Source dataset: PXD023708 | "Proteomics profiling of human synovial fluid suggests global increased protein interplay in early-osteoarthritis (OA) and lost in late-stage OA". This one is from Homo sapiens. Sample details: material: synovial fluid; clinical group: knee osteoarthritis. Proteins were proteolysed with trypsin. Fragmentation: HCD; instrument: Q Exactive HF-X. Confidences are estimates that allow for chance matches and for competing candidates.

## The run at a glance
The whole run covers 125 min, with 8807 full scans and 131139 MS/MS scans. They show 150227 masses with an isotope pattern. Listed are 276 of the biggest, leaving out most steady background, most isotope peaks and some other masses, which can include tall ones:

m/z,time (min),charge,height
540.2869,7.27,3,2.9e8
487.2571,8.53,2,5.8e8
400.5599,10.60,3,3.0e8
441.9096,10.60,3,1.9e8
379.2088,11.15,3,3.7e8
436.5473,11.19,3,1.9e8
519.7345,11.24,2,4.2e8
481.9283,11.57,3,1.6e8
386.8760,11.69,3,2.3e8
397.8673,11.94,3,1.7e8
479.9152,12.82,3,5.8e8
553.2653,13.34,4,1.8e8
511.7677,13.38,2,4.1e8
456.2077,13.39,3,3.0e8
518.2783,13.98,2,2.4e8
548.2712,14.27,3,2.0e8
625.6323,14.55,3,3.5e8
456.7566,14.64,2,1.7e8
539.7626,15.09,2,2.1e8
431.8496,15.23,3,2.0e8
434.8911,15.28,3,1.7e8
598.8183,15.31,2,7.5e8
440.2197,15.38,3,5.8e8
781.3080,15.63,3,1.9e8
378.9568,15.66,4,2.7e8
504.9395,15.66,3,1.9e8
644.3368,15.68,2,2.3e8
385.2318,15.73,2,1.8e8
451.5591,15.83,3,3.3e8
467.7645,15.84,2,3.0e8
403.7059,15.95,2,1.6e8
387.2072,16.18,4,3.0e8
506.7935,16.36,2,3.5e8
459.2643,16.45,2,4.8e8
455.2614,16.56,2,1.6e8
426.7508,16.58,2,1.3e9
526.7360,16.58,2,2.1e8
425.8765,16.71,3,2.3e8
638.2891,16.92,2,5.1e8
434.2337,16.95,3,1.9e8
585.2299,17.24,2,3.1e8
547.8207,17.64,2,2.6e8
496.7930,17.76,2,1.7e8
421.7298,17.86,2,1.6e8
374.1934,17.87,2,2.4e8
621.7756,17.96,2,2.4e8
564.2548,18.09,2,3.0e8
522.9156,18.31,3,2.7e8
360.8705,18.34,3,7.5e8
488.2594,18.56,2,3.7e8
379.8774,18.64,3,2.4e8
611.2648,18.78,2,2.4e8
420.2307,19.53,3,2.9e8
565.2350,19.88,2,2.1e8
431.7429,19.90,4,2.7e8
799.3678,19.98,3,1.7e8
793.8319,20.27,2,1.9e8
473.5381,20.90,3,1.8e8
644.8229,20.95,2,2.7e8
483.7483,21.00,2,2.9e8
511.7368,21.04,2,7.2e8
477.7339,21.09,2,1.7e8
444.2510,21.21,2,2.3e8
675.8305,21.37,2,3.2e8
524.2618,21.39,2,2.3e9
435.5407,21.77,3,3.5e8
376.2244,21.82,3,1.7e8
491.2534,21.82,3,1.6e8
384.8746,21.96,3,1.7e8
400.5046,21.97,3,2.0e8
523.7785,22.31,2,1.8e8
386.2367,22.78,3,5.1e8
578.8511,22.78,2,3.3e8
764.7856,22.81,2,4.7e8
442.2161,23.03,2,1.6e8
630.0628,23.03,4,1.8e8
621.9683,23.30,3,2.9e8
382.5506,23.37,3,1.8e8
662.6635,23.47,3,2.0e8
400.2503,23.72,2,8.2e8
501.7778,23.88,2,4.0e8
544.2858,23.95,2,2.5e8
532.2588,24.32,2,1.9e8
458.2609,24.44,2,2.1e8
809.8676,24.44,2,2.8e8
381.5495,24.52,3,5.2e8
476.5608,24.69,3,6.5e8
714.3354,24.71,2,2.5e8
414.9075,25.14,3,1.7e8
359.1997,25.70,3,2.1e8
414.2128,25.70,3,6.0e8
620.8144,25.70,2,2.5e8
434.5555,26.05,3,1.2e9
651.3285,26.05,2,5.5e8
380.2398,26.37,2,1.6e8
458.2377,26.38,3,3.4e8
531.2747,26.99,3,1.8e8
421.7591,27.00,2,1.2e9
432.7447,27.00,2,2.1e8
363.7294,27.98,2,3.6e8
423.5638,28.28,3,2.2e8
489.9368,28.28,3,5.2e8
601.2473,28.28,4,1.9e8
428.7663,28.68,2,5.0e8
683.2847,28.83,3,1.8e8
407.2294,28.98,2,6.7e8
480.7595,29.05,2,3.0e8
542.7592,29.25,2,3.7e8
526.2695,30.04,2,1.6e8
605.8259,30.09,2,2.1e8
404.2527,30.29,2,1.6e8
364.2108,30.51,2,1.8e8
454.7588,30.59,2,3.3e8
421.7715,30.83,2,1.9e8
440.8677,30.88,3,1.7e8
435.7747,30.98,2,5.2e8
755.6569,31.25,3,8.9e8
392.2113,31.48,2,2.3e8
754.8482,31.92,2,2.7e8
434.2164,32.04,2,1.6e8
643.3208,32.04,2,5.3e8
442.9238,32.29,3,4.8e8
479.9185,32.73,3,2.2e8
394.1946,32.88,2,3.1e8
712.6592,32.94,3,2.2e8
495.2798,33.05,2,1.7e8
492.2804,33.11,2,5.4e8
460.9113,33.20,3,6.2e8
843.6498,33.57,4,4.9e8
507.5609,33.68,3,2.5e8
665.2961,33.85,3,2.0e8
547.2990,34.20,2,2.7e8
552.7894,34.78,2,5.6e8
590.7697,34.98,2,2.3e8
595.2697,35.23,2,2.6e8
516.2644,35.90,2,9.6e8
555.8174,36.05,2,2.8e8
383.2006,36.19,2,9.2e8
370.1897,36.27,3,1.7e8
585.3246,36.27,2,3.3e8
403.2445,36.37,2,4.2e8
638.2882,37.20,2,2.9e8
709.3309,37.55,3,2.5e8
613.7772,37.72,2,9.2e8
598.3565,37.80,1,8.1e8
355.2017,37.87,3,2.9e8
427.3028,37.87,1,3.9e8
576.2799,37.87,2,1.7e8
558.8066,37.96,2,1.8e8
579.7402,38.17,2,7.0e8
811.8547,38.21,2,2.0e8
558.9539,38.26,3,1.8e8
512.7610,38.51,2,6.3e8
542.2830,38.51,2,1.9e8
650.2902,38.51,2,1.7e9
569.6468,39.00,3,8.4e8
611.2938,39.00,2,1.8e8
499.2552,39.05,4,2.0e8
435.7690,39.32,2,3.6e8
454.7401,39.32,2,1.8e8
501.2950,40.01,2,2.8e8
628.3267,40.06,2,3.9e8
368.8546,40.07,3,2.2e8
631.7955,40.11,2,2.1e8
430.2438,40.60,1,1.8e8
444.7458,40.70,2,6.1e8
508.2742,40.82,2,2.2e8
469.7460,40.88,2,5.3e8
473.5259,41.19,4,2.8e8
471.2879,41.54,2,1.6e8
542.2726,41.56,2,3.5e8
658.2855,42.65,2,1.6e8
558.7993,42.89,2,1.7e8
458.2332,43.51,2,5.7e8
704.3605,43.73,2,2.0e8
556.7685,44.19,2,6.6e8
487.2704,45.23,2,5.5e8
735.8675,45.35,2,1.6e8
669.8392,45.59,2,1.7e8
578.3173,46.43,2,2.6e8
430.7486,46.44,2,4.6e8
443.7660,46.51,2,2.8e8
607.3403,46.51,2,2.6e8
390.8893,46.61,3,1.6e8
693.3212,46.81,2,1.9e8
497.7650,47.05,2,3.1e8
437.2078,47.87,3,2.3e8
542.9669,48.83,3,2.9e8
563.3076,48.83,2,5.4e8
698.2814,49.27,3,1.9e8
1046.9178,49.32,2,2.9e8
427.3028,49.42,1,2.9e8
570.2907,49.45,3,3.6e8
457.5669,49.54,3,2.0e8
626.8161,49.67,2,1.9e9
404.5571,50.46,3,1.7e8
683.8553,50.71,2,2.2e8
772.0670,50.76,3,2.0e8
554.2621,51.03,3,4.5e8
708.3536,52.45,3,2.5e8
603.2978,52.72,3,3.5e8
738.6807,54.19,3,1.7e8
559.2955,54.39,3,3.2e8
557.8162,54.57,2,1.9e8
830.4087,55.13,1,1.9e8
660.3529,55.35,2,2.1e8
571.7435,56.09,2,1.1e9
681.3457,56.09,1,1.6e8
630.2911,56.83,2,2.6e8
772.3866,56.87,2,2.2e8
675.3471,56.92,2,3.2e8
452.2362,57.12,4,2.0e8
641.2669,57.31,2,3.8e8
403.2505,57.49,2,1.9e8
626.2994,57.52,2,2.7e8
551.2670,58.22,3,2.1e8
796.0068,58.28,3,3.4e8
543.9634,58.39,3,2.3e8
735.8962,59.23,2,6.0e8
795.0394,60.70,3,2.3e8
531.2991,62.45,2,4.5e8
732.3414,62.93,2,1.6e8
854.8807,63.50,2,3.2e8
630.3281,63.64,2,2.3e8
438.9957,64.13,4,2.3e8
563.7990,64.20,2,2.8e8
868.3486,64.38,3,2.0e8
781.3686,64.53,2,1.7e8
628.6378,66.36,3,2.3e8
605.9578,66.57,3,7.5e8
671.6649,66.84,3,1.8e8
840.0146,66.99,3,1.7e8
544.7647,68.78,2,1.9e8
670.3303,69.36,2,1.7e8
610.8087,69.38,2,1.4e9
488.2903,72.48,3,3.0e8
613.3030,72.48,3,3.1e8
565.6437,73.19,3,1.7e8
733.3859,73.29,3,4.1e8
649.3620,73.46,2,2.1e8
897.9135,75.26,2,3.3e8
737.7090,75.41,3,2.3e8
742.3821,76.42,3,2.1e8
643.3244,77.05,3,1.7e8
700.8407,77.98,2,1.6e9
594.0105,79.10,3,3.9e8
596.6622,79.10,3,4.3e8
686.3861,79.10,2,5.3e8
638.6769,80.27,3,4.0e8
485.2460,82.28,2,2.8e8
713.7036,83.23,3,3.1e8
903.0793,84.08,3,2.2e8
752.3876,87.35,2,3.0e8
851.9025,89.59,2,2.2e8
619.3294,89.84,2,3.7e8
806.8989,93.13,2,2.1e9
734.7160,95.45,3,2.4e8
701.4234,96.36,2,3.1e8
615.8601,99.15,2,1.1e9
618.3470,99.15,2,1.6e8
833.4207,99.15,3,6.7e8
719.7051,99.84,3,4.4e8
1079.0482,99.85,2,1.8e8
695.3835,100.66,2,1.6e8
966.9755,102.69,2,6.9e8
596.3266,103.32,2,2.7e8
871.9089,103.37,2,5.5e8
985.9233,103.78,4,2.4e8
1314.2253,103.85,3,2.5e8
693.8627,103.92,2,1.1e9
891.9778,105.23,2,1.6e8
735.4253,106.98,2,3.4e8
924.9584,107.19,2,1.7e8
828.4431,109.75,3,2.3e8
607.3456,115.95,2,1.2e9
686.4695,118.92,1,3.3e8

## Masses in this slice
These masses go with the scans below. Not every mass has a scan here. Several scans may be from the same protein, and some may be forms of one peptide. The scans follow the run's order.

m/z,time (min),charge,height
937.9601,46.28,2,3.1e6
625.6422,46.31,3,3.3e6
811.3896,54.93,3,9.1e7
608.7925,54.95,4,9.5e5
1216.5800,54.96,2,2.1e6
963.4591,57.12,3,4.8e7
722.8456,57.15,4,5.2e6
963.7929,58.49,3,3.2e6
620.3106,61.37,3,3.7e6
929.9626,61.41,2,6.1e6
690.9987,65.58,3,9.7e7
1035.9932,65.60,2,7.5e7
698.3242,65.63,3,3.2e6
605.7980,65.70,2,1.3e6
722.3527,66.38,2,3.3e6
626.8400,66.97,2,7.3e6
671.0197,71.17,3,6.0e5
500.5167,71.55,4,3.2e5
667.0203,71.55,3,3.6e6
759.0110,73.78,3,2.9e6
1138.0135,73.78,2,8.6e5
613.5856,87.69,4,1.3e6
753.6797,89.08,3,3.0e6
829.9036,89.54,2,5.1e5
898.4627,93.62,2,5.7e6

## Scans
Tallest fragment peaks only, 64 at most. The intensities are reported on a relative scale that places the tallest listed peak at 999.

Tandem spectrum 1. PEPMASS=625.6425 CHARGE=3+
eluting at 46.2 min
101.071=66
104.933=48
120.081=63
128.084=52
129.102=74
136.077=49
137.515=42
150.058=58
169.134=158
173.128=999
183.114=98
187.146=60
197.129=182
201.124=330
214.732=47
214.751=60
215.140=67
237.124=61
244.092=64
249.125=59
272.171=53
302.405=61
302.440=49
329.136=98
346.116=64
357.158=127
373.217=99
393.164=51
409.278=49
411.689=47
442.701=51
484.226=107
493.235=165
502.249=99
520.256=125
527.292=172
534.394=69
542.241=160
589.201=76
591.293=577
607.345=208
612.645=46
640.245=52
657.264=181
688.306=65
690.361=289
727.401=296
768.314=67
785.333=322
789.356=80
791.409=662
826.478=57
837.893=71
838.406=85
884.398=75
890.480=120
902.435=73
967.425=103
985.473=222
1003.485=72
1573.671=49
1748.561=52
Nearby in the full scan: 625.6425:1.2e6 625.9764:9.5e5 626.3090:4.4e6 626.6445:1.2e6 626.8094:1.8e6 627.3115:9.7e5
Match: SIPVC(+57.02)GQDQVTVAM(+15.99)TPR (confidence 99%)
From: Prothrombin (F2, P00734)
Fragment assignments:
Imm-Q: 101.071
int. PV-CO: 169.134
a2+: 173.128
b2-H2O+: 183.114
int. PV: 197.129
b2+: 201.124
int. QD: 244.092
y2+: 272.171
int. C(+57.02)GQ: 346.116
int. PVC(+57.02): 357.158
y3+: 373.217
y4-H2O+: 502.249
y4+: 520.256
y5-CH4SO+: 527.292
int. PVC(+57.02)GQ: 542.241
y5+: 591.293
int. PVC(+57.02)GQD: 657.264
y6+: 690.361
y7+: 791.409
y8-CH4SO+: 826.478
y15++: 837.893
y8+: 890.480
b9-H2O+: 967.425

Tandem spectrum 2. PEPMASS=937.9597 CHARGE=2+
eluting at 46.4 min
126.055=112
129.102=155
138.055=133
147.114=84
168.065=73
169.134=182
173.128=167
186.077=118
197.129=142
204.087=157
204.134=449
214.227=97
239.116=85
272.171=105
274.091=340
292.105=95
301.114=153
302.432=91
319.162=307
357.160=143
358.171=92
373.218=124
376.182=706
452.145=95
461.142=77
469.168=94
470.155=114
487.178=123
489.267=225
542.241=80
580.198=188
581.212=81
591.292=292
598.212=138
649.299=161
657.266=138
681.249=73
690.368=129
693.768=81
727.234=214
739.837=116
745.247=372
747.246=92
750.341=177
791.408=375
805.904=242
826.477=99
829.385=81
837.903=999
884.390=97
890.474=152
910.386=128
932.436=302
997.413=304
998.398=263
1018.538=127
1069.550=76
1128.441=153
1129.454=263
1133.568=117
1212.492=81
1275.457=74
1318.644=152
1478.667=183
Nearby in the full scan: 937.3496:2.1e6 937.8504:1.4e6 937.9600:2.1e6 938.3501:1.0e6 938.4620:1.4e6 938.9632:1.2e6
Same neutral mass as scan 1, at another charge and at about the same time. Shared peaks include that scan's y2+, y3+, y5+, y6+, y7+, y8+ and y15++.
Match: SIPVC(+57.02)GQDQVTVAM(+15.99)TPR (confidence 99%)
From: Prothrombin (F2, P00734)
Fragment assignments:
a2+: 173.128
y2+: 272.171
int. GQD: 301.114
int. PVC(+57.02): 357.160
y3+: 373.218
int. C(+57.02)GQD: 461.142
int. PVC(+57.02)GQ: 542.241
y5+: 591.292
int. PVC(+57.02)GQD: 657.266
y6+: 690.368
y13++: 739.837
y7+: 791.408
y15-CH4SO++: 805.904
y8-CH4SO+: 826.477
y15-NH3++: 829.385
y15++: 837.903
y8+: 890.474
y9+: 1018.538
y10+: 1133.568
y12+: 1318.644
y13+: 1478.667

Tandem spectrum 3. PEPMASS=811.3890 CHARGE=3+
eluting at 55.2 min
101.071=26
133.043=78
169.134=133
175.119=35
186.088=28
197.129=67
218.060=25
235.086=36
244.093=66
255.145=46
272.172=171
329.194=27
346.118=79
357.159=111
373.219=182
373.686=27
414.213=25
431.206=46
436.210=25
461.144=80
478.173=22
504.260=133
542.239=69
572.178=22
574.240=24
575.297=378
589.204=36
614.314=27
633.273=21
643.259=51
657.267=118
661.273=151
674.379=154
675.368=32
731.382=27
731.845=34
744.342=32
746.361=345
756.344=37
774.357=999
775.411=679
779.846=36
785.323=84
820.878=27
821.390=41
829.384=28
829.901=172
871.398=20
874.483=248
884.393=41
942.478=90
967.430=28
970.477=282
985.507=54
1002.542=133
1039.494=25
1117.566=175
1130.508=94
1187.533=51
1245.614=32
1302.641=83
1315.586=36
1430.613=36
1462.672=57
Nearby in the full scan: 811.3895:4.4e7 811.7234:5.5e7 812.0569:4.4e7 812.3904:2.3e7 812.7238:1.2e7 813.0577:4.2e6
Match: RQEC(+57.02)SIPVC(+57.02)GQDQVTVAMTPR (confidence 99%)
From: Prothrombin (F2, P00734)
Fragment assignments:
Imm-Q: 101.071
Imm-C(cam): 133.043
int. PV-CO: 169.134
y1+: 175.119
int. GQ: 186.088
int. PV: 197.129
int. C(+57.02)G: 218.060
int. QD: 244.093
y2-NH3+: 255.145
y2+: 272.172
int. C(+57.02)GQ: 346.118
int. PVC(+57.02): 357.159
y3+: 373.219
b3+: 414.213
b7++: 436.210
int. C(+57.02)GQD: 461.144
y4+: 504.260
int. PVC(+57.02)GQ: 542.239
b4+: 574.240
y5+: 575.297
y11-H2O++: 614.314
b5-H2O+: 643.259
int. PVC(+57.02)GQD: 657.267
b5+: 661.273
y13++: 731.845
a6+: 746.361
b6-H2O+: 756.344
b6+: 774.357
y7+: 775.411
b13++: 779.846
y15-NH3++: 821.390
y15++: 829.901
y8+: 874.483
a8+: 942.478
b8+: 970.477
y9-NH3+: 985.507
y9+: 1002.542
y10+: 1117.566
b9+: 1130.508
b10+: 1187.533
y11+: 1245.614
y12+: 1302.641
b11+: 1315.586
b12+: 1430.613
y13+: 1462.672

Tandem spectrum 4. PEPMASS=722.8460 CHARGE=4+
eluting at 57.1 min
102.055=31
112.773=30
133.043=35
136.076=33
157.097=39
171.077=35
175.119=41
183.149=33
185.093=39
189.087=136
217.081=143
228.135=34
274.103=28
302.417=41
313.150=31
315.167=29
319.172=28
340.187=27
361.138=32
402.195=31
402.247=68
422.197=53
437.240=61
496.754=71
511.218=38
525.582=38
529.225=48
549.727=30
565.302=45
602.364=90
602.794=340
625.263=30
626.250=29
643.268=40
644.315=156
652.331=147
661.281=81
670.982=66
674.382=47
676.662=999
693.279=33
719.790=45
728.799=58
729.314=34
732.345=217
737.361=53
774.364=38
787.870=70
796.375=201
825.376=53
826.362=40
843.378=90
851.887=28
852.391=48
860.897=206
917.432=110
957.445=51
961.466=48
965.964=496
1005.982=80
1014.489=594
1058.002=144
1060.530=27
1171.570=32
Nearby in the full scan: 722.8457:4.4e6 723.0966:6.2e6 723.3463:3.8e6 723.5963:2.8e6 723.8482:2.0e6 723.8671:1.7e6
Match: SEGSSVNLSPPLEQC(+57.02)VPDRGQQYQGR (confidence 99%)
From: Prothrombin (F2, P00734)
Fragment assignments:
Imm-E: 102.055
Imm-C(cam): 133.043
Imm-Y: 136.076
int. SP-CO: 157.097
y1+: 175.119
int. SP: 185.093
a2+: 189.087
b2+: 217.081
int. NL: 228.135
b3+: 274.103
int. NLS: 315.167
int. PLE: 340.187
b4+: 361.138
y10+++: 402.195
int. PPLE: 437.240
y8++: 496.754
b6-H2O+: 529.225
int. PPLEQ: 565.302
y10++: 602.794
b7-H2O+: 643.268
y16+++: 644.315
y11++: 652.331
b7+: 661.281
y17+++: 676.662
y12++: 732.345
b8+: 774.364
y13-NH3++: 787.870
y13++: 796.375
b9-H2O+: 843.378
y14-H2O++: 851.887
y14-NH3++: 852.391
y14++: 860.897
y15++: 917.432
y16-NH3++: 957.445
y16++: 965.964
y17-NH3++: 1005.982
y17++: 1014.489
y18++: 1058.002
y20++: 1171.570

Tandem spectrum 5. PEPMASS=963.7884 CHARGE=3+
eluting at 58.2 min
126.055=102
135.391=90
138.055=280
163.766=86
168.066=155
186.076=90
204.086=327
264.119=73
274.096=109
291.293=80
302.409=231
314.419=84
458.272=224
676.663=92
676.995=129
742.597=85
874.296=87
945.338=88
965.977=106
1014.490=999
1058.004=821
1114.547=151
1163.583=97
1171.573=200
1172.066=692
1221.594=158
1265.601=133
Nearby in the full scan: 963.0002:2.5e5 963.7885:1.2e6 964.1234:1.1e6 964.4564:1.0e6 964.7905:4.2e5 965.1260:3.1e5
Compared with scan 4, this peptide measures about 0.99 Da heavier. Shared peaks include scan 4's y17++ and y18++. Shifted by that mass, divided by the ion's charge: that scan's y20++ to 1172.066.
Match: SEGSSVN(+0.98)LSPPLEQC(+57.02)VPDRGQQYQGR (confidence 85%)
From: Prothrombin (F2, P00734)
Fragment assignments:
y17++: 1014.490
y18++: 1058.004
y19++: 1114.547
y20++: 1172.066
y21++: 1221.594

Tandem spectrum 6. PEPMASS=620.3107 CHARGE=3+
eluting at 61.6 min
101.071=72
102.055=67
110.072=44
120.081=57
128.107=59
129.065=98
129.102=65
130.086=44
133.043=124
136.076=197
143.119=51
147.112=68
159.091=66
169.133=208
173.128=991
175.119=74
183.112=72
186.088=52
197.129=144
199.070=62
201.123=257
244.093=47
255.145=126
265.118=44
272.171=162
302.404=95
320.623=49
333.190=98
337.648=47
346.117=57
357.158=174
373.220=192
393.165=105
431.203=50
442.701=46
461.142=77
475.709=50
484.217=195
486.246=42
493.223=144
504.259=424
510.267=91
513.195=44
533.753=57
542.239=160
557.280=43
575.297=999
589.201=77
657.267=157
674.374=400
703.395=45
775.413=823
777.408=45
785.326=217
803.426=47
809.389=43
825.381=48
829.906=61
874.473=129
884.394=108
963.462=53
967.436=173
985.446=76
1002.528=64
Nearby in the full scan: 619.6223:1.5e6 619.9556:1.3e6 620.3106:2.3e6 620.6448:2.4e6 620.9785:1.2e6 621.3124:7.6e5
Relative to scan 2, the neutral mass is about 15.99 Da lighter. Recurring here: that scan's y2+ and y3+. Shifted by that mass: that scan's y5+ to 575.297, y6+ to 674.374, y7+ to 775.413, y8+ to 874.473, y9+ to 1002.528.
Match: SIPVC(+57.02)GQDQVTVAMTPR (confidence 99%)
From: Prothrombin (F2, P00734)
Fragment assignments:
Imm-Q: 101.071
Imm-C(cam): 133.043
int. PV-CO: 169.133
a2+: 173.128
y1+: 175.119
b2-H2O+: 183.112
int. GQ: 186.088
int. PV: 197.129
b2+: 201.123
int. QD: 244.093
y2-NH3+: 255.145
y2+: 272.171
int. C(+57.02)GQ: 346.117
int. PVC(+57.02): 357.158
y3+: 373.220
int. C(+57.02)GQD: 461.142
y4-H2O+: 486.246
y4+: 504.259
int. PVC(+57.02)GQ: 542.239
b5+: 557.280
y5+: 575.297
int. PVC(+57.02)GQD: 657.267
y6+: 674.374
y7+: 775.413
y15++: 829.906
y8+: 874.473
b9-H2O+: 967.436
b9+: 985.446
y9+: 1002.528

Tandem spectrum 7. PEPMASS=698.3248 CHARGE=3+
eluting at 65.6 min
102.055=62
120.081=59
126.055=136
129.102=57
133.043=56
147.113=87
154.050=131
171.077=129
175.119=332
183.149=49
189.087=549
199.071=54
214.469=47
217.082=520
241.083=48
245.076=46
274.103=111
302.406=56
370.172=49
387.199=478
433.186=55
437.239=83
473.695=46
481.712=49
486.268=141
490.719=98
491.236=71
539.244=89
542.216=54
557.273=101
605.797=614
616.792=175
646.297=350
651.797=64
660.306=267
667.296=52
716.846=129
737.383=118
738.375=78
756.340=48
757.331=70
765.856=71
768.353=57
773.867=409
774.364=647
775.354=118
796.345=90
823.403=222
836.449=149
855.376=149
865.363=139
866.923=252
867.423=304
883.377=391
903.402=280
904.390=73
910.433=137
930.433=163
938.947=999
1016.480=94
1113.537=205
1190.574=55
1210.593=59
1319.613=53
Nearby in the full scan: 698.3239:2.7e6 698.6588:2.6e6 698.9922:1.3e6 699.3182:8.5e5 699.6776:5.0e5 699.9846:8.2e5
Match: unknown

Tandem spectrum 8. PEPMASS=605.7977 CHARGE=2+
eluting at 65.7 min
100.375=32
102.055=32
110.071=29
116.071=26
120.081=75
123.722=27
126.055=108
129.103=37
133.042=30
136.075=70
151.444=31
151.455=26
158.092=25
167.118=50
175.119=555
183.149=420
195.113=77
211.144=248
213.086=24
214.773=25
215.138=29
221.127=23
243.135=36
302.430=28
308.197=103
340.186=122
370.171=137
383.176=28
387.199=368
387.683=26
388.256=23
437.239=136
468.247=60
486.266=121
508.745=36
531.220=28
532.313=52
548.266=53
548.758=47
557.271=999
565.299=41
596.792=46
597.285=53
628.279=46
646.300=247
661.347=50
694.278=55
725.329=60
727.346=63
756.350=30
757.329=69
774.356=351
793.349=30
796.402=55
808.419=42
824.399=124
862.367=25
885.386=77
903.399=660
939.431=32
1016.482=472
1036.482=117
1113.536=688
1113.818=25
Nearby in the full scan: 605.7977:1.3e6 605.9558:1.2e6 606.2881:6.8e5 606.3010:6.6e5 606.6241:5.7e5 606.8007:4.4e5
Match: PPLEQC(+57.02)VPDR (confidence 99%)
From: Prothrombin (F2, P00734)
Fragment assignments:
Imm-E: 102.055
Imm-C(cam): 133.042
y1-NH3+: 158.092
a2+: 167.118
y1+: 175.119
int. PL-CO: 183.149
b2+: 195.113
int. PL: 211.144
int. PD: 213.086
int. LE-CO: 215.138
int. LE: 243.135
b3+: 308.197
int. PLE: 340.186
y3-NH3+: 370.171
y3+: 387.199
y6++: 387.683
b4+: 437.239
int. PLEQ: 468.247
y4+: 486.266
y8++: 508.745
int. LEQC(+57.02): 531.220
b5-NH3+: 548.266
y9-NH3++: 548.758
y9++: 557.271
b5+: 565.299
precursor-H2O++: 596.792
precursor-NH3++: 597.285
int. PLEQC(+57.02): 628.279
y5+: 646.300
b6+: 725.329
int. PLEQC(+57.02)V: 727.346
y6-H2O+: 756.350
y6-NH3+: 757.329
y6+: 774.356
a7+: 796.402
b7+: 824.399
y7-H2O+: 885.386
y7+: 903.399
y8+: 1016.482
b9+: 1036.482
y9+: 1113.536

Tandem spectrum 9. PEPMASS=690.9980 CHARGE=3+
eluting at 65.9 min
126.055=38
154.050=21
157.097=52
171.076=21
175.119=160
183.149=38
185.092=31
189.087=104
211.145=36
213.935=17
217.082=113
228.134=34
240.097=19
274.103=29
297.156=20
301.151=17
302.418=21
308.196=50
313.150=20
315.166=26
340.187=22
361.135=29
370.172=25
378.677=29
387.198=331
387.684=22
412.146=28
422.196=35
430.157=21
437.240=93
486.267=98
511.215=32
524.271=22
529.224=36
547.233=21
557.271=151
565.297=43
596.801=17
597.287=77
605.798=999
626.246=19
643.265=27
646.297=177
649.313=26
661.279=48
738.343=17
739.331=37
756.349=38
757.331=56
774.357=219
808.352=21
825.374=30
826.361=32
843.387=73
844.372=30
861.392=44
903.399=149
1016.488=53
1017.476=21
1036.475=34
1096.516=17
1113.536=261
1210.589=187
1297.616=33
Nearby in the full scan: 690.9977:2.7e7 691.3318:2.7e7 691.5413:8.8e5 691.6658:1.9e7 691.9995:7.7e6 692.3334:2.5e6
Compared with scan 4, the neutral mass is about 817.38 Da lighter. Recurring here: scan 4's b2+, b3+, b4+, b7+, b8+ and y1+. Moved by the same mass, divided by the ion's charge: that scan's y13++ to 387.684 (y6++ here), y16++ to 557.271 (y9++ here), y17++ to 605.798 (y10++ here), y18++ to 649.313 (y11++ here).
Match: SEGSSVNLSPPLEQC(+57.02)VPDR (confidence 99%)
From: Prothrombin (F2, P00734)
Fragment assignments:
int. SP-CO: 157.097
y1+: 175.119
int. PL-CO: 183.149
int. SP: 185.092
a2+: 189.087
int. PL: 211.145
b2+: 217.082
int. NL: 228.134
b3+: 274.103
int. NLS-H2O: 297.156
int. SVN: 301.151
int. PPL: 308.196
int. NLS: 315.166
int. PLE: 340.187
b4+: 361.135
y3-NH3+: 370.172
y6-H2O++: 378.677
y3+: 387.198
y6++: 387.684
b5-H2O+: 430.157
int. PPLE: 437.240
y4+: 486.267
b6-H2O+: 529.224
b6+: 547.233
y9++: 557.271
int. PPLEQ: 565.297
y10-NH3++: 597.287
y10++: 605.798
b7-H2O+: 643.265
y5+: 646.297
y11++: 649.313
b7+: 661.279
b8-H2O+: 756.349
b8-NH3+: 757.331
b8+: 774.357
b9-H2O+: 843.387
b9-NH3+: 844.372
b9+: 861.392
y7+: 903.399
y8+: 1016.488
y9-NH3+: 1096.516
y9+: 1113.536
y10+: 1210.589
b13+: 1297.616

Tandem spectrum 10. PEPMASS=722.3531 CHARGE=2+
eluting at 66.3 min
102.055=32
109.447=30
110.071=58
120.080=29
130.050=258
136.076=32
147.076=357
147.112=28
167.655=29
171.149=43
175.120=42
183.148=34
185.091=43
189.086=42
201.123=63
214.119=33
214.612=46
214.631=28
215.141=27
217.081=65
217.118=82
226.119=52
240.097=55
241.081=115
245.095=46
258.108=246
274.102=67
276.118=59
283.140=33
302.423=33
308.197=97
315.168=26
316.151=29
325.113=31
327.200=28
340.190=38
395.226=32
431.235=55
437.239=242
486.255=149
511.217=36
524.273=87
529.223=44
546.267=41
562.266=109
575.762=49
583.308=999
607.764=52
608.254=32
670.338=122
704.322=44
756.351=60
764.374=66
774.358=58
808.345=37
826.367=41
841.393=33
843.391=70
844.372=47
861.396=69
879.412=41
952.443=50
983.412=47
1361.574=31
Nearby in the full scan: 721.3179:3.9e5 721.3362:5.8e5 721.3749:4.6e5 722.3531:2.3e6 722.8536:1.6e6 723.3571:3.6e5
Against scan 9, the neutral mass is about 627.28 Da lighter. The peaks in common include that scan's b2+, b3+, b8+ and b9+. Moved by the same mass: that scan's y7+ to 276.118 (y2+ here), y9+ to 486.255 (y4+ here), y10+ to 583.308 (y5+ here).
Match: SEGSSVNLSPPLEQ (confidence 99%)
From: Prothrombin (F2, P00734)
Fragment assignments:
Imm-E: 102.055
y1-NH3+: 130.050
y1+: 147.076
int. SP: 185.091
a2+: 189.086
int. LS: 201.123
int. VN: 214.119
b2+: 217.081
y2-H2O+: 258.108
b3+: 274.102
y2+: 276.118
int. PPL: 308.197
int. VNL: 327.200
int. LSPP: 395.226
int. PPLE: 437.239
y4+: 486.255
b6-H2O+: 529.223
y5+: 583.308
y6+: 670.338
b8-H2O+: 756.351
b8+: 774.358
b9-H2O+: 843.391
b9-NH3+: 844.372
b9+: 861.396

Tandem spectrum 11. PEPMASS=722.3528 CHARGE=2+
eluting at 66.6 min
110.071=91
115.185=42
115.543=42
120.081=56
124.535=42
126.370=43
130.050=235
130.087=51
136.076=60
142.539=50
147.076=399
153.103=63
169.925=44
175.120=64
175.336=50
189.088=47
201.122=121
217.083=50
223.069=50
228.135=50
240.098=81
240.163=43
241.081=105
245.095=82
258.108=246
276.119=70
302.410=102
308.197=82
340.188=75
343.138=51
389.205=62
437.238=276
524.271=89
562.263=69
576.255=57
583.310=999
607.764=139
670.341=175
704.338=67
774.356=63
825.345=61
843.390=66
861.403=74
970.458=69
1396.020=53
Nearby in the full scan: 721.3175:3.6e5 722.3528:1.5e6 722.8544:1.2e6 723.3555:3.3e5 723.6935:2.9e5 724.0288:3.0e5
The same precursor as scan 10 and at about the same time. The peaks in common include scan 10's b2+, b8+, b9+, y1+, y2+, y5+ and y6+.
Match: SEGSSVNLSPPLEQ (confidence 90%)
From: Prothrombin (F2, P00734)
Fragment assignments:
y1-NH3+: 130.050
y1+: 147.076
a2+: 189.088
int. LS: 201.122
b2+: 217.083
int. NL: 228.135
y2-H2O+: 258.108
y2+: 276.119
int. PPL: 308.197
int. PLE: 340.188
y3+: 389.205
int. PPLE: 437.238
y5+: 583.310
y6+: 670.341
b8+: 774.356
b9-H2O+: 843.390
b9+: 861.403

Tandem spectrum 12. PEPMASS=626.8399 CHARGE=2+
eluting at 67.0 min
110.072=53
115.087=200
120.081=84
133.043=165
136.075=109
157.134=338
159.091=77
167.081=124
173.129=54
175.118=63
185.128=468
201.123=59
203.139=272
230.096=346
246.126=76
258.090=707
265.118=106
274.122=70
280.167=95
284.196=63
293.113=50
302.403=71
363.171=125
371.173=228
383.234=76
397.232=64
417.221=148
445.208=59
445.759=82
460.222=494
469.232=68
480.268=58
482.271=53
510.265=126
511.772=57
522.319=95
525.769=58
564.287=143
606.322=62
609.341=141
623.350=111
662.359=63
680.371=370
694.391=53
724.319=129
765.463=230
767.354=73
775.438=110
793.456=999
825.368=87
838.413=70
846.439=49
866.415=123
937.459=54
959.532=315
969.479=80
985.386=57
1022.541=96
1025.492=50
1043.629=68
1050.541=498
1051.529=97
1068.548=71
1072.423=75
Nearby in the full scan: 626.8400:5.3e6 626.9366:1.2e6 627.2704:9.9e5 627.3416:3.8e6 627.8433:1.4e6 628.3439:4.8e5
Match: LAVTTHGLPC(+57.02)LA (confidence 99%)
From: Prothrombin (F2, P00734)
Fragment assignments:
Imm-H: 110.072
Imm-C(cam): 133.043
a2+: 157.134
int. VT-CO: 173.129
b2+: 185.128
int. VT: 201.123
y2+: 203.139
int. PC(+57.02)-CO: 230.096
int. C(+57.02)L-CO: 246.126
int. PC(+57.02): 258.090
int. C(+57.02)L: 274.122
b3+: 284.196
y3+: 363.171
int. LPC(+57.02): 371.173
b8++: 397.232
b9++: 445.759
y4+: 460.222
b10++: 525.769
b6+: 623.350
b7-H2O+: 662.359
b7+: 680.371
a8+: 765.463
b8-H2O+: 775.438
b8+: 793.456
y9+: 969.479
a10+: 1022.541
b10+: 1050.541
y10+: 1068.548

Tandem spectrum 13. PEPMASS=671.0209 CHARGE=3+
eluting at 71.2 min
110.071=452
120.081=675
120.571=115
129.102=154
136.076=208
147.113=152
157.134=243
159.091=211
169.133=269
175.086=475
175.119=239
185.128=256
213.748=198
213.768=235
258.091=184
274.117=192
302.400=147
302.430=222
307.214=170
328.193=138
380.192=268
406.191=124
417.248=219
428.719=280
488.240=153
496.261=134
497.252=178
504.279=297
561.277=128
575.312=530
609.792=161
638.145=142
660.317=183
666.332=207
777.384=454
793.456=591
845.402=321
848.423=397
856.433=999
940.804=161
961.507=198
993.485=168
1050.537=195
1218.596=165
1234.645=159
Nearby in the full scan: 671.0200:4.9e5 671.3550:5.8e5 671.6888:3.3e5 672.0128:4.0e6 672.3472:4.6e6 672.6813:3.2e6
Against scan 12, this peptide measures about 758.38 Da heavier. Recurring here: scan 12's b2+, b8+ and b10+. Moved by the same mass: that scan's y2+ to 961.507 (y9+ here), y4+ to 1218.596 (y11+ here).
Match: LAVTTHGLPC(+57.02)LAW(+15.99)ASAQAK (confidence 90%)
From: Prothrombin (F2, P00734)
Fragment assignments:
Imm-H: 110.071
y1-H2O+: 129.102
y1+: 147.113
a2+: 157.134
Imm-W: 159.091
b2+: 185.128
int. PC(+57.02): 258.091
int. AW(+15.99): 274.117
y7-H2O++: 380.192
y4+: 417.248
y5+: 504.279
y10++: 561.277
y6+: 575.312
y11++: 609.792
y12++: 666.332
y7+: 777.384
b8+: 793.456
y8+: 848.423
y9+: 961.507
b10+: 1050.537
y11+: 1218.596
b12+: 1234.645

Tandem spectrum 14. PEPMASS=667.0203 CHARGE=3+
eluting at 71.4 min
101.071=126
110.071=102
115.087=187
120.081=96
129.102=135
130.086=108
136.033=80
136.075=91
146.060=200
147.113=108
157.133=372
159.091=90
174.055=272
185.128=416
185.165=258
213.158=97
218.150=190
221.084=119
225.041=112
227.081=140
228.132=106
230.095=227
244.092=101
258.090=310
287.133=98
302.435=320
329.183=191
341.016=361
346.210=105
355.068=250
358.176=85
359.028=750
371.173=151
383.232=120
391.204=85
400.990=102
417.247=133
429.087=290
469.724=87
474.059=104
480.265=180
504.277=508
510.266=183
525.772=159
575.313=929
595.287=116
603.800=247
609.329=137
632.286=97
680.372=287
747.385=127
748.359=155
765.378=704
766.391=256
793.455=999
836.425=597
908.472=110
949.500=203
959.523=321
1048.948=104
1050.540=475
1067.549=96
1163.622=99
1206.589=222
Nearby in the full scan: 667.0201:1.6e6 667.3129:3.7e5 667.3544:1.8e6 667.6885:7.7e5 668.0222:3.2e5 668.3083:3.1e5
Relative to scan 13, this peptide measures about 12.00 Da lighter. Shared peaks include that scan's b2+, b8+, b10+, y1+, y4+, y5+ and y6+. Moved by the same mass, divided by the ion's charge: scan 13's y8+ to 836.425, y9+ to 949.500, y11+ to 1206.589, y11++ to 603.800.
Match: LAVTTHGLPC(+57.02)LAW(+3.99)ASAQAK (confidence 90%)
From: Prothrombin (F2, P00734)
Fragment assignments:
Imm-Q: 101.071
Imm-H: 110.071
y1-H2O+: 129.102
y1-NH3+: 130.086
y1+: 147.113
a2+: 157.133
Imm-W: 159.091
b2+: 185.128
y2+: 218.150
int. PC(+57.02)-CO: 230.095
int. PC(+57.02): 258.090
int. SAQ: 287.133
y3-NH3+: 329.183
y3+: 346.210
int. LPC(+57.02): 371.173
y4+: 417.247
y5+: 504.277
b10++: 525.772
y6+: 575.313
y11-NH3++: 595.287
y11++: 603.800
int. PC(+57.02)LAW(+3.99): 632.286
b7+: 680.372
y7-H2O+: 747.385
y7-NH3+: 748.359
b8+: 793.455
y8+: 836.425
y9+: 949.500
b10+: 1050.540
b11+: 1163.622
y11+: 1206.589

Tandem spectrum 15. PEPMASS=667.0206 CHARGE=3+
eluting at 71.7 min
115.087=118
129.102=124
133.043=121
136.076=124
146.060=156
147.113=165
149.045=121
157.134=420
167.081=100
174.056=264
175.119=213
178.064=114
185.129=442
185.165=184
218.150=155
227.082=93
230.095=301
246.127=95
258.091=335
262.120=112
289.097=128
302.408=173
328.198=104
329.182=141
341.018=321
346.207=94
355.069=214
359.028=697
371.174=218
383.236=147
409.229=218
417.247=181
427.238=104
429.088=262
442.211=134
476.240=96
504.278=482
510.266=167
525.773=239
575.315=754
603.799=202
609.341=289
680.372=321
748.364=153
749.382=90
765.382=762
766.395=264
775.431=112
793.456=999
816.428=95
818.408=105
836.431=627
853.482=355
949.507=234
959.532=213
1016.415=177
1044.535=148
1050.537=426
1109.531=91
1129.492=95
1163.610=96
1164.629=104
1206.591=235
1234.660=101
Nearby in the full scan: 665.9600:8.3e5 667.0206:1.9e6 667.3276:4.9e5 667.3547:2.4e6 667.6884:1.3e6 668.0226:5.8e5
The same precursor as scan 14 and at about the same time. Shared peaks include that scan's y3+, y4+, y5+, y6+, y8+, y9+, y11+ and y11++.
Match: LAVTTHGLPC(+57.02)LAW(+3.99)ASAQAK (confidence 90%)
From: Prothrombin (F2, P00734)
Fragment assignments:
y1-H2O+: 129.102
Imm-C(cam): 133.043
y1+: 147.113
a2+: 157.134
b2+: 185.129
y2+: 218.150
int. PC(+57.02)-CO: 230.095
int. PC(+57.02): 258.091
int. AW(+3.99): 262.120
y3-H2O+: 328.198
y3-NH3+: 329.182
y3+: 346.207
int. LPC(+57.02): 371.174
y4+: 417.247
int. PC(+57.02)LA: 442.211
y5+: 504.278
b10++: 525.773
y6+: 575.315
y11++: 603.799
b7+: 680.372
y7-NH3+: 748.364
y7+: 765.382
b8+: 793.456
y8-H2O+: 818.408
y8+: 836.431
y9+: 949.507
b10+: 1050.537
y10+: 1109.531
b11+: 1163.610
y11+: 1206.591
b12+: 1234.660

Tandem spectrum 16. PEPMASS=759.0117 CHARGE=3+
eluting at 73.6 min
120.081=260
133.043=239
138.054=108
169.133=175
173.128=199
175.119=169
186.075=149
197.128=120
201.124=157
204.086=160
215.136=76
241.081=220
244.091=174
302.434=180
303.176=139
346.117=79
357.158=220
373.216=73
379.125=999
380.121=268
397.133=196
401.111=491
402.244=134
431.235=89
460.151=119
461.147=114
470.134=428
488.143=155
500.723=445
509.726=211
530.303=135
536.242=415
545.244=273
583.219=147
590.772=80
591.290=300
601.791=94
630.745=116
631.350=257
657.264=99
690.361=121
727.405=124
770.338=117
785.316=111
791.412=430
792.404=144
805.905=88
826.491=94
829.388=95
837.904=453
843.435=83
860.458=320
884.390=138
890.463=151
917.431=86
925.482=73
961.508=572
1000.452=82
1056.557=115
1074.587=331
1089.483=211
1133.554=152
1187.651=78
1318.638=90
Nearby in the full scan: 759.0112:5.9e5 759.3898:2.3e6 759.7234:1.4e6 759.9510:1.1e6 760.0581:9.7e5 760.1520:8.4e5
Relative to scan 1, the neutral mass is about 400.11 Da heavier. The peaks in common include scan 1's y3+, y5+, y6+, y7+, y8+ and y15++.
Match: (-17.03)-QEC(+57.02)SIPVC(+57.02)GQDQVTVAM(+15.99)TPR (confidence 99%)
From: Prothrombin (F2, P00734)
Fragment assignments:
Imm-C(cam): 133.043
y1+: 175.119
b2+: 241.081
int. C(+57.02)GQ: 346.117
int. PVC(+57.02): 357.158
y3+: 373.216
b3+: 401.111
a4+: 460.151
int. C(+57.02)GQD: 461.147
b4-H2O+: 470.134
b4+: 488.143
b5-H2O+: 583.219
y5+: 591.290
int. PVC(+57.02)GQD: 657.264
y6+: 690.361
y7-CH4SO+: 727.405
y7+: 791.412
y15-NH3++: 829.388
y15++: 837.904
y8+: 890.463
y10+: 1133.554
y12+: 1318.638

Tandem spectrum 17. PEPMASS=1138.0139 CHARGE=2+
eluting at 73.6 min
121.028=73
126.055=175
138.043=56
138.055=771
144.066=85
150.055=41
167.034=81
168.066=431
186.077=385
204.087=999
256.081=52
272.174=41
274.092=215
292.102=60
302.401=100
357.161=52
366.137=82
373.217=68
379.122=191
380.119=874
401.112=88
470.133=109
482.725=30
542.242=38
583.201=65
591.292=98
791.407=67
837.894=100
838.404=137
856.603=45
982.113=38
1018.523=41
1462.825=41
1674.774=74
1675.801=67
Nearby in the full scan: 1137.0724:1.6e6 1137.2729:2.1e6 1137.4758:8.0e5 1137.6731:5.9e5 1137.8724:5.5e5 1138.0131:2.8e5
Same neutral mass as scan 16, at another charge and at about the same time. Shared peaks include that scan's b3+, y3+, y5+, y7+ and y15++.
Match: (-17.03)-QEC(+57.02)SIPVC(+57.02)GQDQVTVAM(+15.99)TPR (confidence 90%)
From: Prothrombin (F2, P00734)
Fragment assignments:
y2+: 272.174
y3+: 373.217
b3+: 401.112
b4-H2O+: 470.133
y5+: 591.292
y7+: 791.407
y15++: 837.894
y9+: 1018.523
y15+: 1674.774

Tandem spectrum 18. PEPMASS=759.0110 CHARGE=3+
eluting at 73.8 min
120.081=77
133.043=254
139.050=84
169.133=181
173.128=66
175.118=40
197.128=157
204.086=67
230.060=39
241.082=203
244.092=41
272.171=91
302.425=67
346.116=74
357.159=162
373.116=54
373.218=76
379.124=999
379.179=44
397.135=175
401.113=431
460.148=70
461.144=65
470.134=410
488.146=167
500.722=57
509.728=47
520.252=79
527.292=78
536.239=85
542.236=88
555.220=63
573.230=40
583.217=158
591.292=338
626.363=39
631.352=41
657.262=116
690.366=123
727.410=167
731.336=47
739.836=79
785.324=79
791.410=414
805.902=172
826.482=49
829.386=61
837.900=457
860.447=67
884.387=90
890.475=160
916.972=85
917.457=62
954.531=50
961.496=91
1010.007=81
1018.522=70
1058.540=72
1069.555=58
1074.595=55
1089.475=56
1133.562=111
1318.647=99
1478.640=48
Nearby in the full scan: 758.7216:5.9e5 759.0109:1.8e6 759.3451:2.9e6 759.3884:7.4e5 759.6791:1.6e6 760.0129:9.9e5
Same neutral mass as scan 17, in a different charge state and at about the same time. Recurring here: that scan's b3+, y2+, y3+, y5+, y7+, y9+ and y15++.
Match: (-17.03)-QEC(+57.02)SIPVC(+57.02)GQDQVTVAM(+15.99)TPR (confidence 99%)
From: Prothrombin (F2, P00734)
Fragment assignments:
Imm-C(cam): 133.043
int. PV-CO: 169.133
y1+: 175.118
int. PV: 197.128
b2+: 241.082
int. QD: 244.092
y2+: 272.171
int. C(+57.02)GQ: 346.116
int. PVC(+57.02): 357.159
a3+: 373.116
y3+: 373.218
b3+: 401.113
a4+: 460.148
int. C(+57.02)GQD: 461.144
b4-H2O+: 470.134
b4+: 488.146
y4+: 520.252
y5-CH4SO+: 527.292
int. PVC(+57.02)GQ: 542.236
b5-H2O+: 583.217
y5+: 591.292
y6-CH4SO+: 626.363
int. PVC(+57.02)GQD: 657.262
y6+: 690.366
y7-CH4SO+: 727.410
y13-NH3++: 731.336
y13++: 739.836
y7+: 791.410
y15-CH4SO++: 805.902
y8-CH4SO+: 826.482
y15-NH3++: 829.386
y15++: 837.900
y8+: 890.475
y9-CH4SO+: 954.531
y9+: 1018.522
y10+: 1133.562
y12+: 1318.647

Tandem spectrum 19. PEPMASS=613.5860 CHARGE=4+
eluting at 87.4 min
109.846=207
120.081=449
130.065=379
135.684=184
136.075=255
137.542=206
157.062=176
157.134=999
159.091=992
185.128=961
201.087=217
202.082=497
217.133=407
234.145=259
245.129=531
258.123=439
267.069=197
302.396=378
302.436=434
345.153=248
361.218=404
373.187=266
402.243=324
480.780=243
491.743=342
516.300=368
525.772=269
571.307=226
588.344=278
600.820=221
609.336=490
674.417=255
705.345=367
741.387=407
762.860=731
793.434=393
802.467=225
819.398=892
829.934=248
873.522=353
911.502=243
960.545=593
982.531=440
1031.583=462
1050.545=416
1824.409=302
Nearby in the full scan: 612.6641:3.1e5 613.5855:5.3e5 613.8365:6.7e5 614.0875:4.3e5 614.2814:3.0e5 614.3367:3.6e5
Match: LAVTTHGLPC(+57.02)LAWASAQAK(+57.02)ALSK (confidence 35%)
From: Prothrombin (F2, P00734), if the peptide is right
Fragment assignments:
a2+: 157.134
Imm-W: 159.091
b2+: 185.128
y2+: 234.145
int. AW: 258.123
int. WAS: 345.153
y9++: 480.780
y10++: 516.300
b10++: 525.772
y11-NH3++: 600.820
y11++: 609.336
y6+: 674.417
y7+: 802.467
y15++: 829.934
y8+: 873.522
y9+: 960.545
y10+: 1031.583
b10+: 1050.545

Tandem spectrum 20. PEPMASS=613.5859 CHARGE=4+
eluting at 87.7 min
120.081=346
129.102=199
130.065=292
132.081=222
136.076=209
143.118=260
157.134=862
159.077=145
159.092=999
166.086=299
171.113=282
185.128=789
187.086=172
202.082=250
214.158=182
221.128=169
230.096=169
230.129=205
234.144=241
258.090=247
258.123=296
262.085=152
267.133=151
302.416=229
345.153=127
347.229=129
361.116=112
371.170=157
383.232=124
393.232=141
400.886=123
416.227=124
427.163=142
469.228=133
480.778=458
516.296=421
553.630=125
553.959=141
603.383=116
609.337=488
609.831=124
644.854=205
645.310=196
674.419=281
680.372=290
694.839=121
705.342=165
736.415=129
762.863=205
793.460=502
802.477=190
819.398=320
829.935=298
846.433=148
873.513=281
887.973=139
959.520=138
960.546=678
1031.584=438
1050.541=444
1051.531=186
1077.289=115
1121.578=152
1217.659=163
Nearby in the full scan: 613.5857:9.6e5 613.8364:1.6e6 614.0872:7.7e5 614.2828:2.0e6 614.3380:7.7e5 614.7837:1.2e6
Relative to scan 12, the neutral mass is about 1198.65 Da heavier. Shared peaks include scan 12's b2+, b7+, b8+ and b10+.
Match: LAVTTHGLPC(+57.02)LAWASAQAK(+57.02)ALSK (confidence 75%)
From: Prothrombin (F2, P00734), if the peptide is right
Fragment assignments:
y1-H2O+: 129.102
int. AV-CO: 143.118
a2+: 157.134
int. AS: 159.077
Imm-W: 159.092
int. AV: 171.113
b2+: 185.128
int. PC(+57.02)-CO: 230.096
int. AW-CO: 230.129
y2+: 234.144
int. PC(+57.02): 258.090
int. AW: 258.123
int. WAS: 345.153
y3+: 347.229
y7-NH3++: 393.232
y9++: 480.778
y10++: 516.296
y15+++: 553.630
y5+: 603.383
y11++: 609.337
y12++: 644.854
y6+: 674.419
b7+: 680.372
b8+: 793.460
y7+: 802.477
y15++: 829.935
y8+: 873.513
y9+: 960.546
y10+: 1031.584
b10+: 1050.541
y11+: 1217.659

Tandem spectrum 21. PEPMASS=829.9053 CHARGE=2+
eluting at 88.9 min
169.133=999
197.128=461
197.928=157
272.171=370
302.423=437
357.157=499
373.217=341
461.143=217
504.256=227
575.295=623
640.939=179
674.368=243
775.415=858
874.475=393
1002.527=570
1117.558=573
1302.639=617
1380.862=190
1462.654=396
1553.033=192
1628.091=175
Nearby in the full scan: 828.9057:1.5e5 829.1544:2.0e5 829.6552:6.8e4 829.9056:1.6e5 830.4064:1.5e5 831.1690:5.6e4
Against scan 6, this peptide measures about 200.11 Da lighter. The peaks in common include scan 6's y2+, y3+, y4+, y5+, y6+, y7+, y8+ and y9+. Shifted by that mass: scan 6's b5+ to 357.157 (b3+ here).
Match: PVC(+57.02)GQDQVTVAMTPR (confidence 99%)
From: Prothrombin (F2, P00734)
Fragment assignments:
a2+: 169.133
b2+: 197.128
y2+: 272.171
b3+: 357.157
y3+: 373.217
int. C(+57.02)GQD: 461.143
y4+: 504.256
y5+: 575.295
y6+: 674.368
y7+: 775.415
y8+: 874.475
y9+: 1002.527
y10+: 1117.558
y12+: 1302.639
y13+: 1462.654

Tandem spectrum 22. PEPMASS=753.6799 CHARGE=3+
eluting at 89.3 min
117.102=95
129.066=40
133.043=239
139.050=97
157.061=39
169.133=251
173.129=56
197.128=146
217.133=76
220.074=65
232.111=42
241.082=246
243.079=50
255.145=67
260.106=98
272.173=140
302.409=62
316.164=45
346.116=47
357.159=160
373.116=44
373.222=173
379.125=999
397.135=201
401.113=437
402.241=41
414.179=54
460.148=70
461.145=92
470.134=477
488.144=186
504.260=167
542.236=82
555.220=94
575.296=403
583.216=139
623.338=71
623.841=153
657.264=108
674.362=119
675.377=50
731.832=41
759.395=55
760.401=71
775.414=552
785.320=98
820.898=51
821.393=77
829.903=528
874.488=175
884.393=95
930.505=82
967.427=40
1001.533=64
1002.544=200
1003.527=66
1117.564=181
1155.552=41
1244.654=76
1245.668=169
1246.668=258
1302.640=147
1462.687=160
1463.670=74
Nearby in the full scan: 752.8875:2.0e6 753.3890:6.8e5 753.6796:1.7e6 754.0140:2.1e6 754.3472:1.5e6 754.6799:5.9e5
Relative to scan 18, this peptide measures about 15.99 Da lighter. Shared peaks include scan 18's b2+, b3+, b4+, y2+ and y3+. Moved by the same mass: that scan's y4+ to 504.260, y5+ to 575.296, y6+ to 674.362, y7+ to 775.414, y8+ to 874.488.
Match: (-17.03)-QEC(+57.02)SIPVC(+57.02)GQDQVTVAMTPR (confidence 99%)
From: Prothrombin (F2, P00734)
Fragment assignments:
Imm-C(cam): 133.043
int. PV-CO: 169.133
int. PV: 197.128
int. VC(+57.02)-CO: 232.111
b2+: 241.082
y2-NH3+: 255.145
int. VC(+57.02): 260.106
y2+: 272.173
int. C(+57.02)GQ: 346.116
int. PVC(+57.02): 357.159
a3+: 373.116
y3+: 373.222
b3+: 401.113
int. PVC(+57.02)G: 414.179
a4+: 460.148
int. C(+57.02)GQD: 461.145
b4-H2O+: 470.134
b4+: 488.144
y4+: 504.260
int. PVC(+57.02)GQ: 542.236
y5+: 575.296
b5-H2O+: 583.216
int. PVC(+57.02)GQD: 657.264
y6+: 674.362
y13++: 731.832
y7+: 775.414
y15-H2O++: 820.898
y15-NH3++: 821.393
y15++: 829.903
y8+: 874.488
y9+: 1002.544
y10+: 1117.564
y12+: 1302.640
y13+: 1462.687

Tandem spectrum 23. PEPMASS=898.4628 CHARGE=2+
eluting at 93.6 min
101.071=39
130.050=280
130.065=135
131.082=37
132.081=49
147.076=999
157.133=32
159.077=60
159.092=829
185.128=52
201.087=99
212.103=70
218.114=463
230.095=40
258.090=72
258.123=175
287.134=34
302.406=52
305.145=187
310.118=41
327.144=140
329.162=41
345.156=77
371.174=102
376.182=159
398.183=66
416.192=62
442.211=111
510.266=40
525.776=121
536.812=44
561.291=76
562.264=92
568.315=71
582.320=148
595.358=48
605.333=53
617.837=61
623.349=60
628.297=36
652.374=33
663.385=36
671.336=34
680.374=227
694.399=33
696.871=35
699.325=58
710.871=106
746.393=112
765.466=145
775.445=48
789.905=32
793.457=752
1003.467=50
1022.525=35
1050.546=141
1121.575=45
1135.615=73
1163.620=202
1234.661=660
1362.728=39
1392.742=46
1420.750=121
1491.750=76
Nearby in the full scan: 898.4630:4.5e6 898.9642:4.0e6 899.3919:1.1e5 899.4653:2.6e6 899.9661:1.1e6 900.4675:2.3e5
Against scan 12, this peptide measures about 543.25 Da heavier. Shared peaks include scan 12's b2+, b6+, b7+, b8+, b10+ and b10++. Shifted by that mass: that scan's y2+ to 746.393 (y7+ here), y4+ to 1003.467 (y9+ here).
Match: LAVTTHGLPC(+57.02)LAWASAQ (confidence 99%)
From: Prothrombin (F2, P00734)
Fragment assignments:
Imm-Q: 101.071
y1-NH3+: 130.050
int. AS-CO: 131.082
y1+: 147.076
a2+: 157.133
int. AS: 159.077
Imm-W: 159.092
b2+: 185.128
y2-NH3+: 201.087
y2+: 218.114
int. PC(+57.02)-CO: 230.095
int. PC(+57.02): 258.090
int. AW: 258.123
y3-H2O+: 287.134
y3+: 305.145
int. WAS-H2O: 327.144
int. AWA: 329.162
int. WAS: 345.156
int. LPC(+57.02): 371.174
y4+: 376.182
int. AWAS: 416.192
int. PC(+57.02)LA: 442.211
b10++: 525.776
y5+: 562.264
b11++: 582.320
a6+: 595.358
b6-H2O+: 605.333
b12++: 617.837
b6+: 623.349
a7+: 652.374
b7+: 680.374
int. PC(+57.02)LAWA: 699.325
b13++: 710.871
y7+: 746.393
a8+: 765.466
b8-H2O+: 775.445
b15++: 789.905
b8+: 793.457
y9+: 1003.467
b10+: 1050.546
b11+: 1163.620
b12+: 1234.661
a13+: 1392.742
b13+: 1420.750
b14+: 1491.750

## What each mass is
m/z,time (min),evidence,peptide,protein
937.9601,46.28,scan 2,SIPVC(+57.02)GQDQVTVAM(+15.99)TPR,F2
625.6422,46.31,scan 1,SIPVC(+57.02)GQDQVTVAM(+15.99)TPR,F2
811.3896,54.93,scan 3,RQEC(+57.02)SIPVC(+57.02)GQDQVTVAMTPR,F2
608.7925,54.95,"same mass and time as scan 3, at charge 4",RQEC(+57.02)SIPVC(+57.02)GQDQVTVAMTPR,F2
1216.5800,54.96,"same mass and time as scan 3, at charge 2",RQEC(+57.02)SIPVC(+57.02)GQDQVTVAMTPR,F2
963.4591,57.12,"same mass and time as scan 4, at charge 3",SEGSSVNLSPPLEQC(+57.02)VPDRGQQYQGR,F2
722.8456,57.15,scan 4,SEGSSVNLSPPLEQC(+57.02)VPDRGQQYQGR,F2
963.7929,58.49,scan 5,SEGSSVN(+0.98)LSPPLEQC(+57.02)VPDRGQQYQGR,F2
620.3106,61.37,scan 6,SIPVC(+57.02)GQDQVTVAMTPR,F2
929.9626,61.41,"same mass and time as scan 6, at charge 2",SIPVC(+57.02)GQDQVTVAMTPR,F2
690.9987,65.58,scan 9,SEGSSVNLSPPLEQC(+57.02)VPDR,F2
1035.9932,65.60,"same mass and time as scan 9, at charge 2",SEGSSVNLSPPLEQC(+57.02)VPDR,F2
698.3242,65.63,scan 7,unassigned,-
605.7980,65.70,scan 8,PPLEQC(+57.02)VPDR,F2
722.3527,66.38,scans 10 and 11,SEGSSVNLSPPLEQ,F2
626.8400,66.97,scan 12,LAVTTHGLPC(+57.02)LA,F2
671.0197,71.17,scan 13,LAVTTHGLPC(+57.02)LAW(+15.99)ASAQAK,F2
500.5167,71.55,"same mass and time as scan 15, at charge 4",LAVTTHGLPC(+57.02)LAW(+3.99)ASAQAK,F2
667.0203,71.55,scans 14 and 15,LAVTTHGLPC(+57.02)LAW(+3.99)ASAQAK,F2
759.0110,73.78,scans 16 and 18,(-17.03)-QEC(+57.02)SIPVC(+57.02)GQDQVTVAM(+15.99)TPR,F2
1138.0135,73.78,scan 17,(-17.03)-QEC(+57.02)SIPVC(+57.02)GQDQVTVAM(+15.99)TPR,F2
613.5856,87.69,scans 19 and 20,LAVTTHGLPC(+57.02)LAWASAQAK(+57.02)ALSK (uncertain),"F2, if the peptide is right"
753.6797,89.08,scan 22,(-17.03)-QEC(+57.02)SIPVC(+57.02)GQDQVTVAMTPR,F2
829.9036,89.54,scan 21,PVC(+57.02)GQDQVTVAMTPR,F2
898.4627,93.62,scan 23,LAVTTHGLPC(+57.02)LAWASAQ,F2

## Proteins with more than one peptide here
- Scans 1, 2, 3, 4, 5, 6, 8, 9, 10, 11, 12, 13, 14, 15, 16, 17, 18, 21, 22 and 23: 11 peptides of Prothrombin (F2, P00734). These scans cover residues 178-243 of its 622 residues. Scans 19 and 20 may belong here too.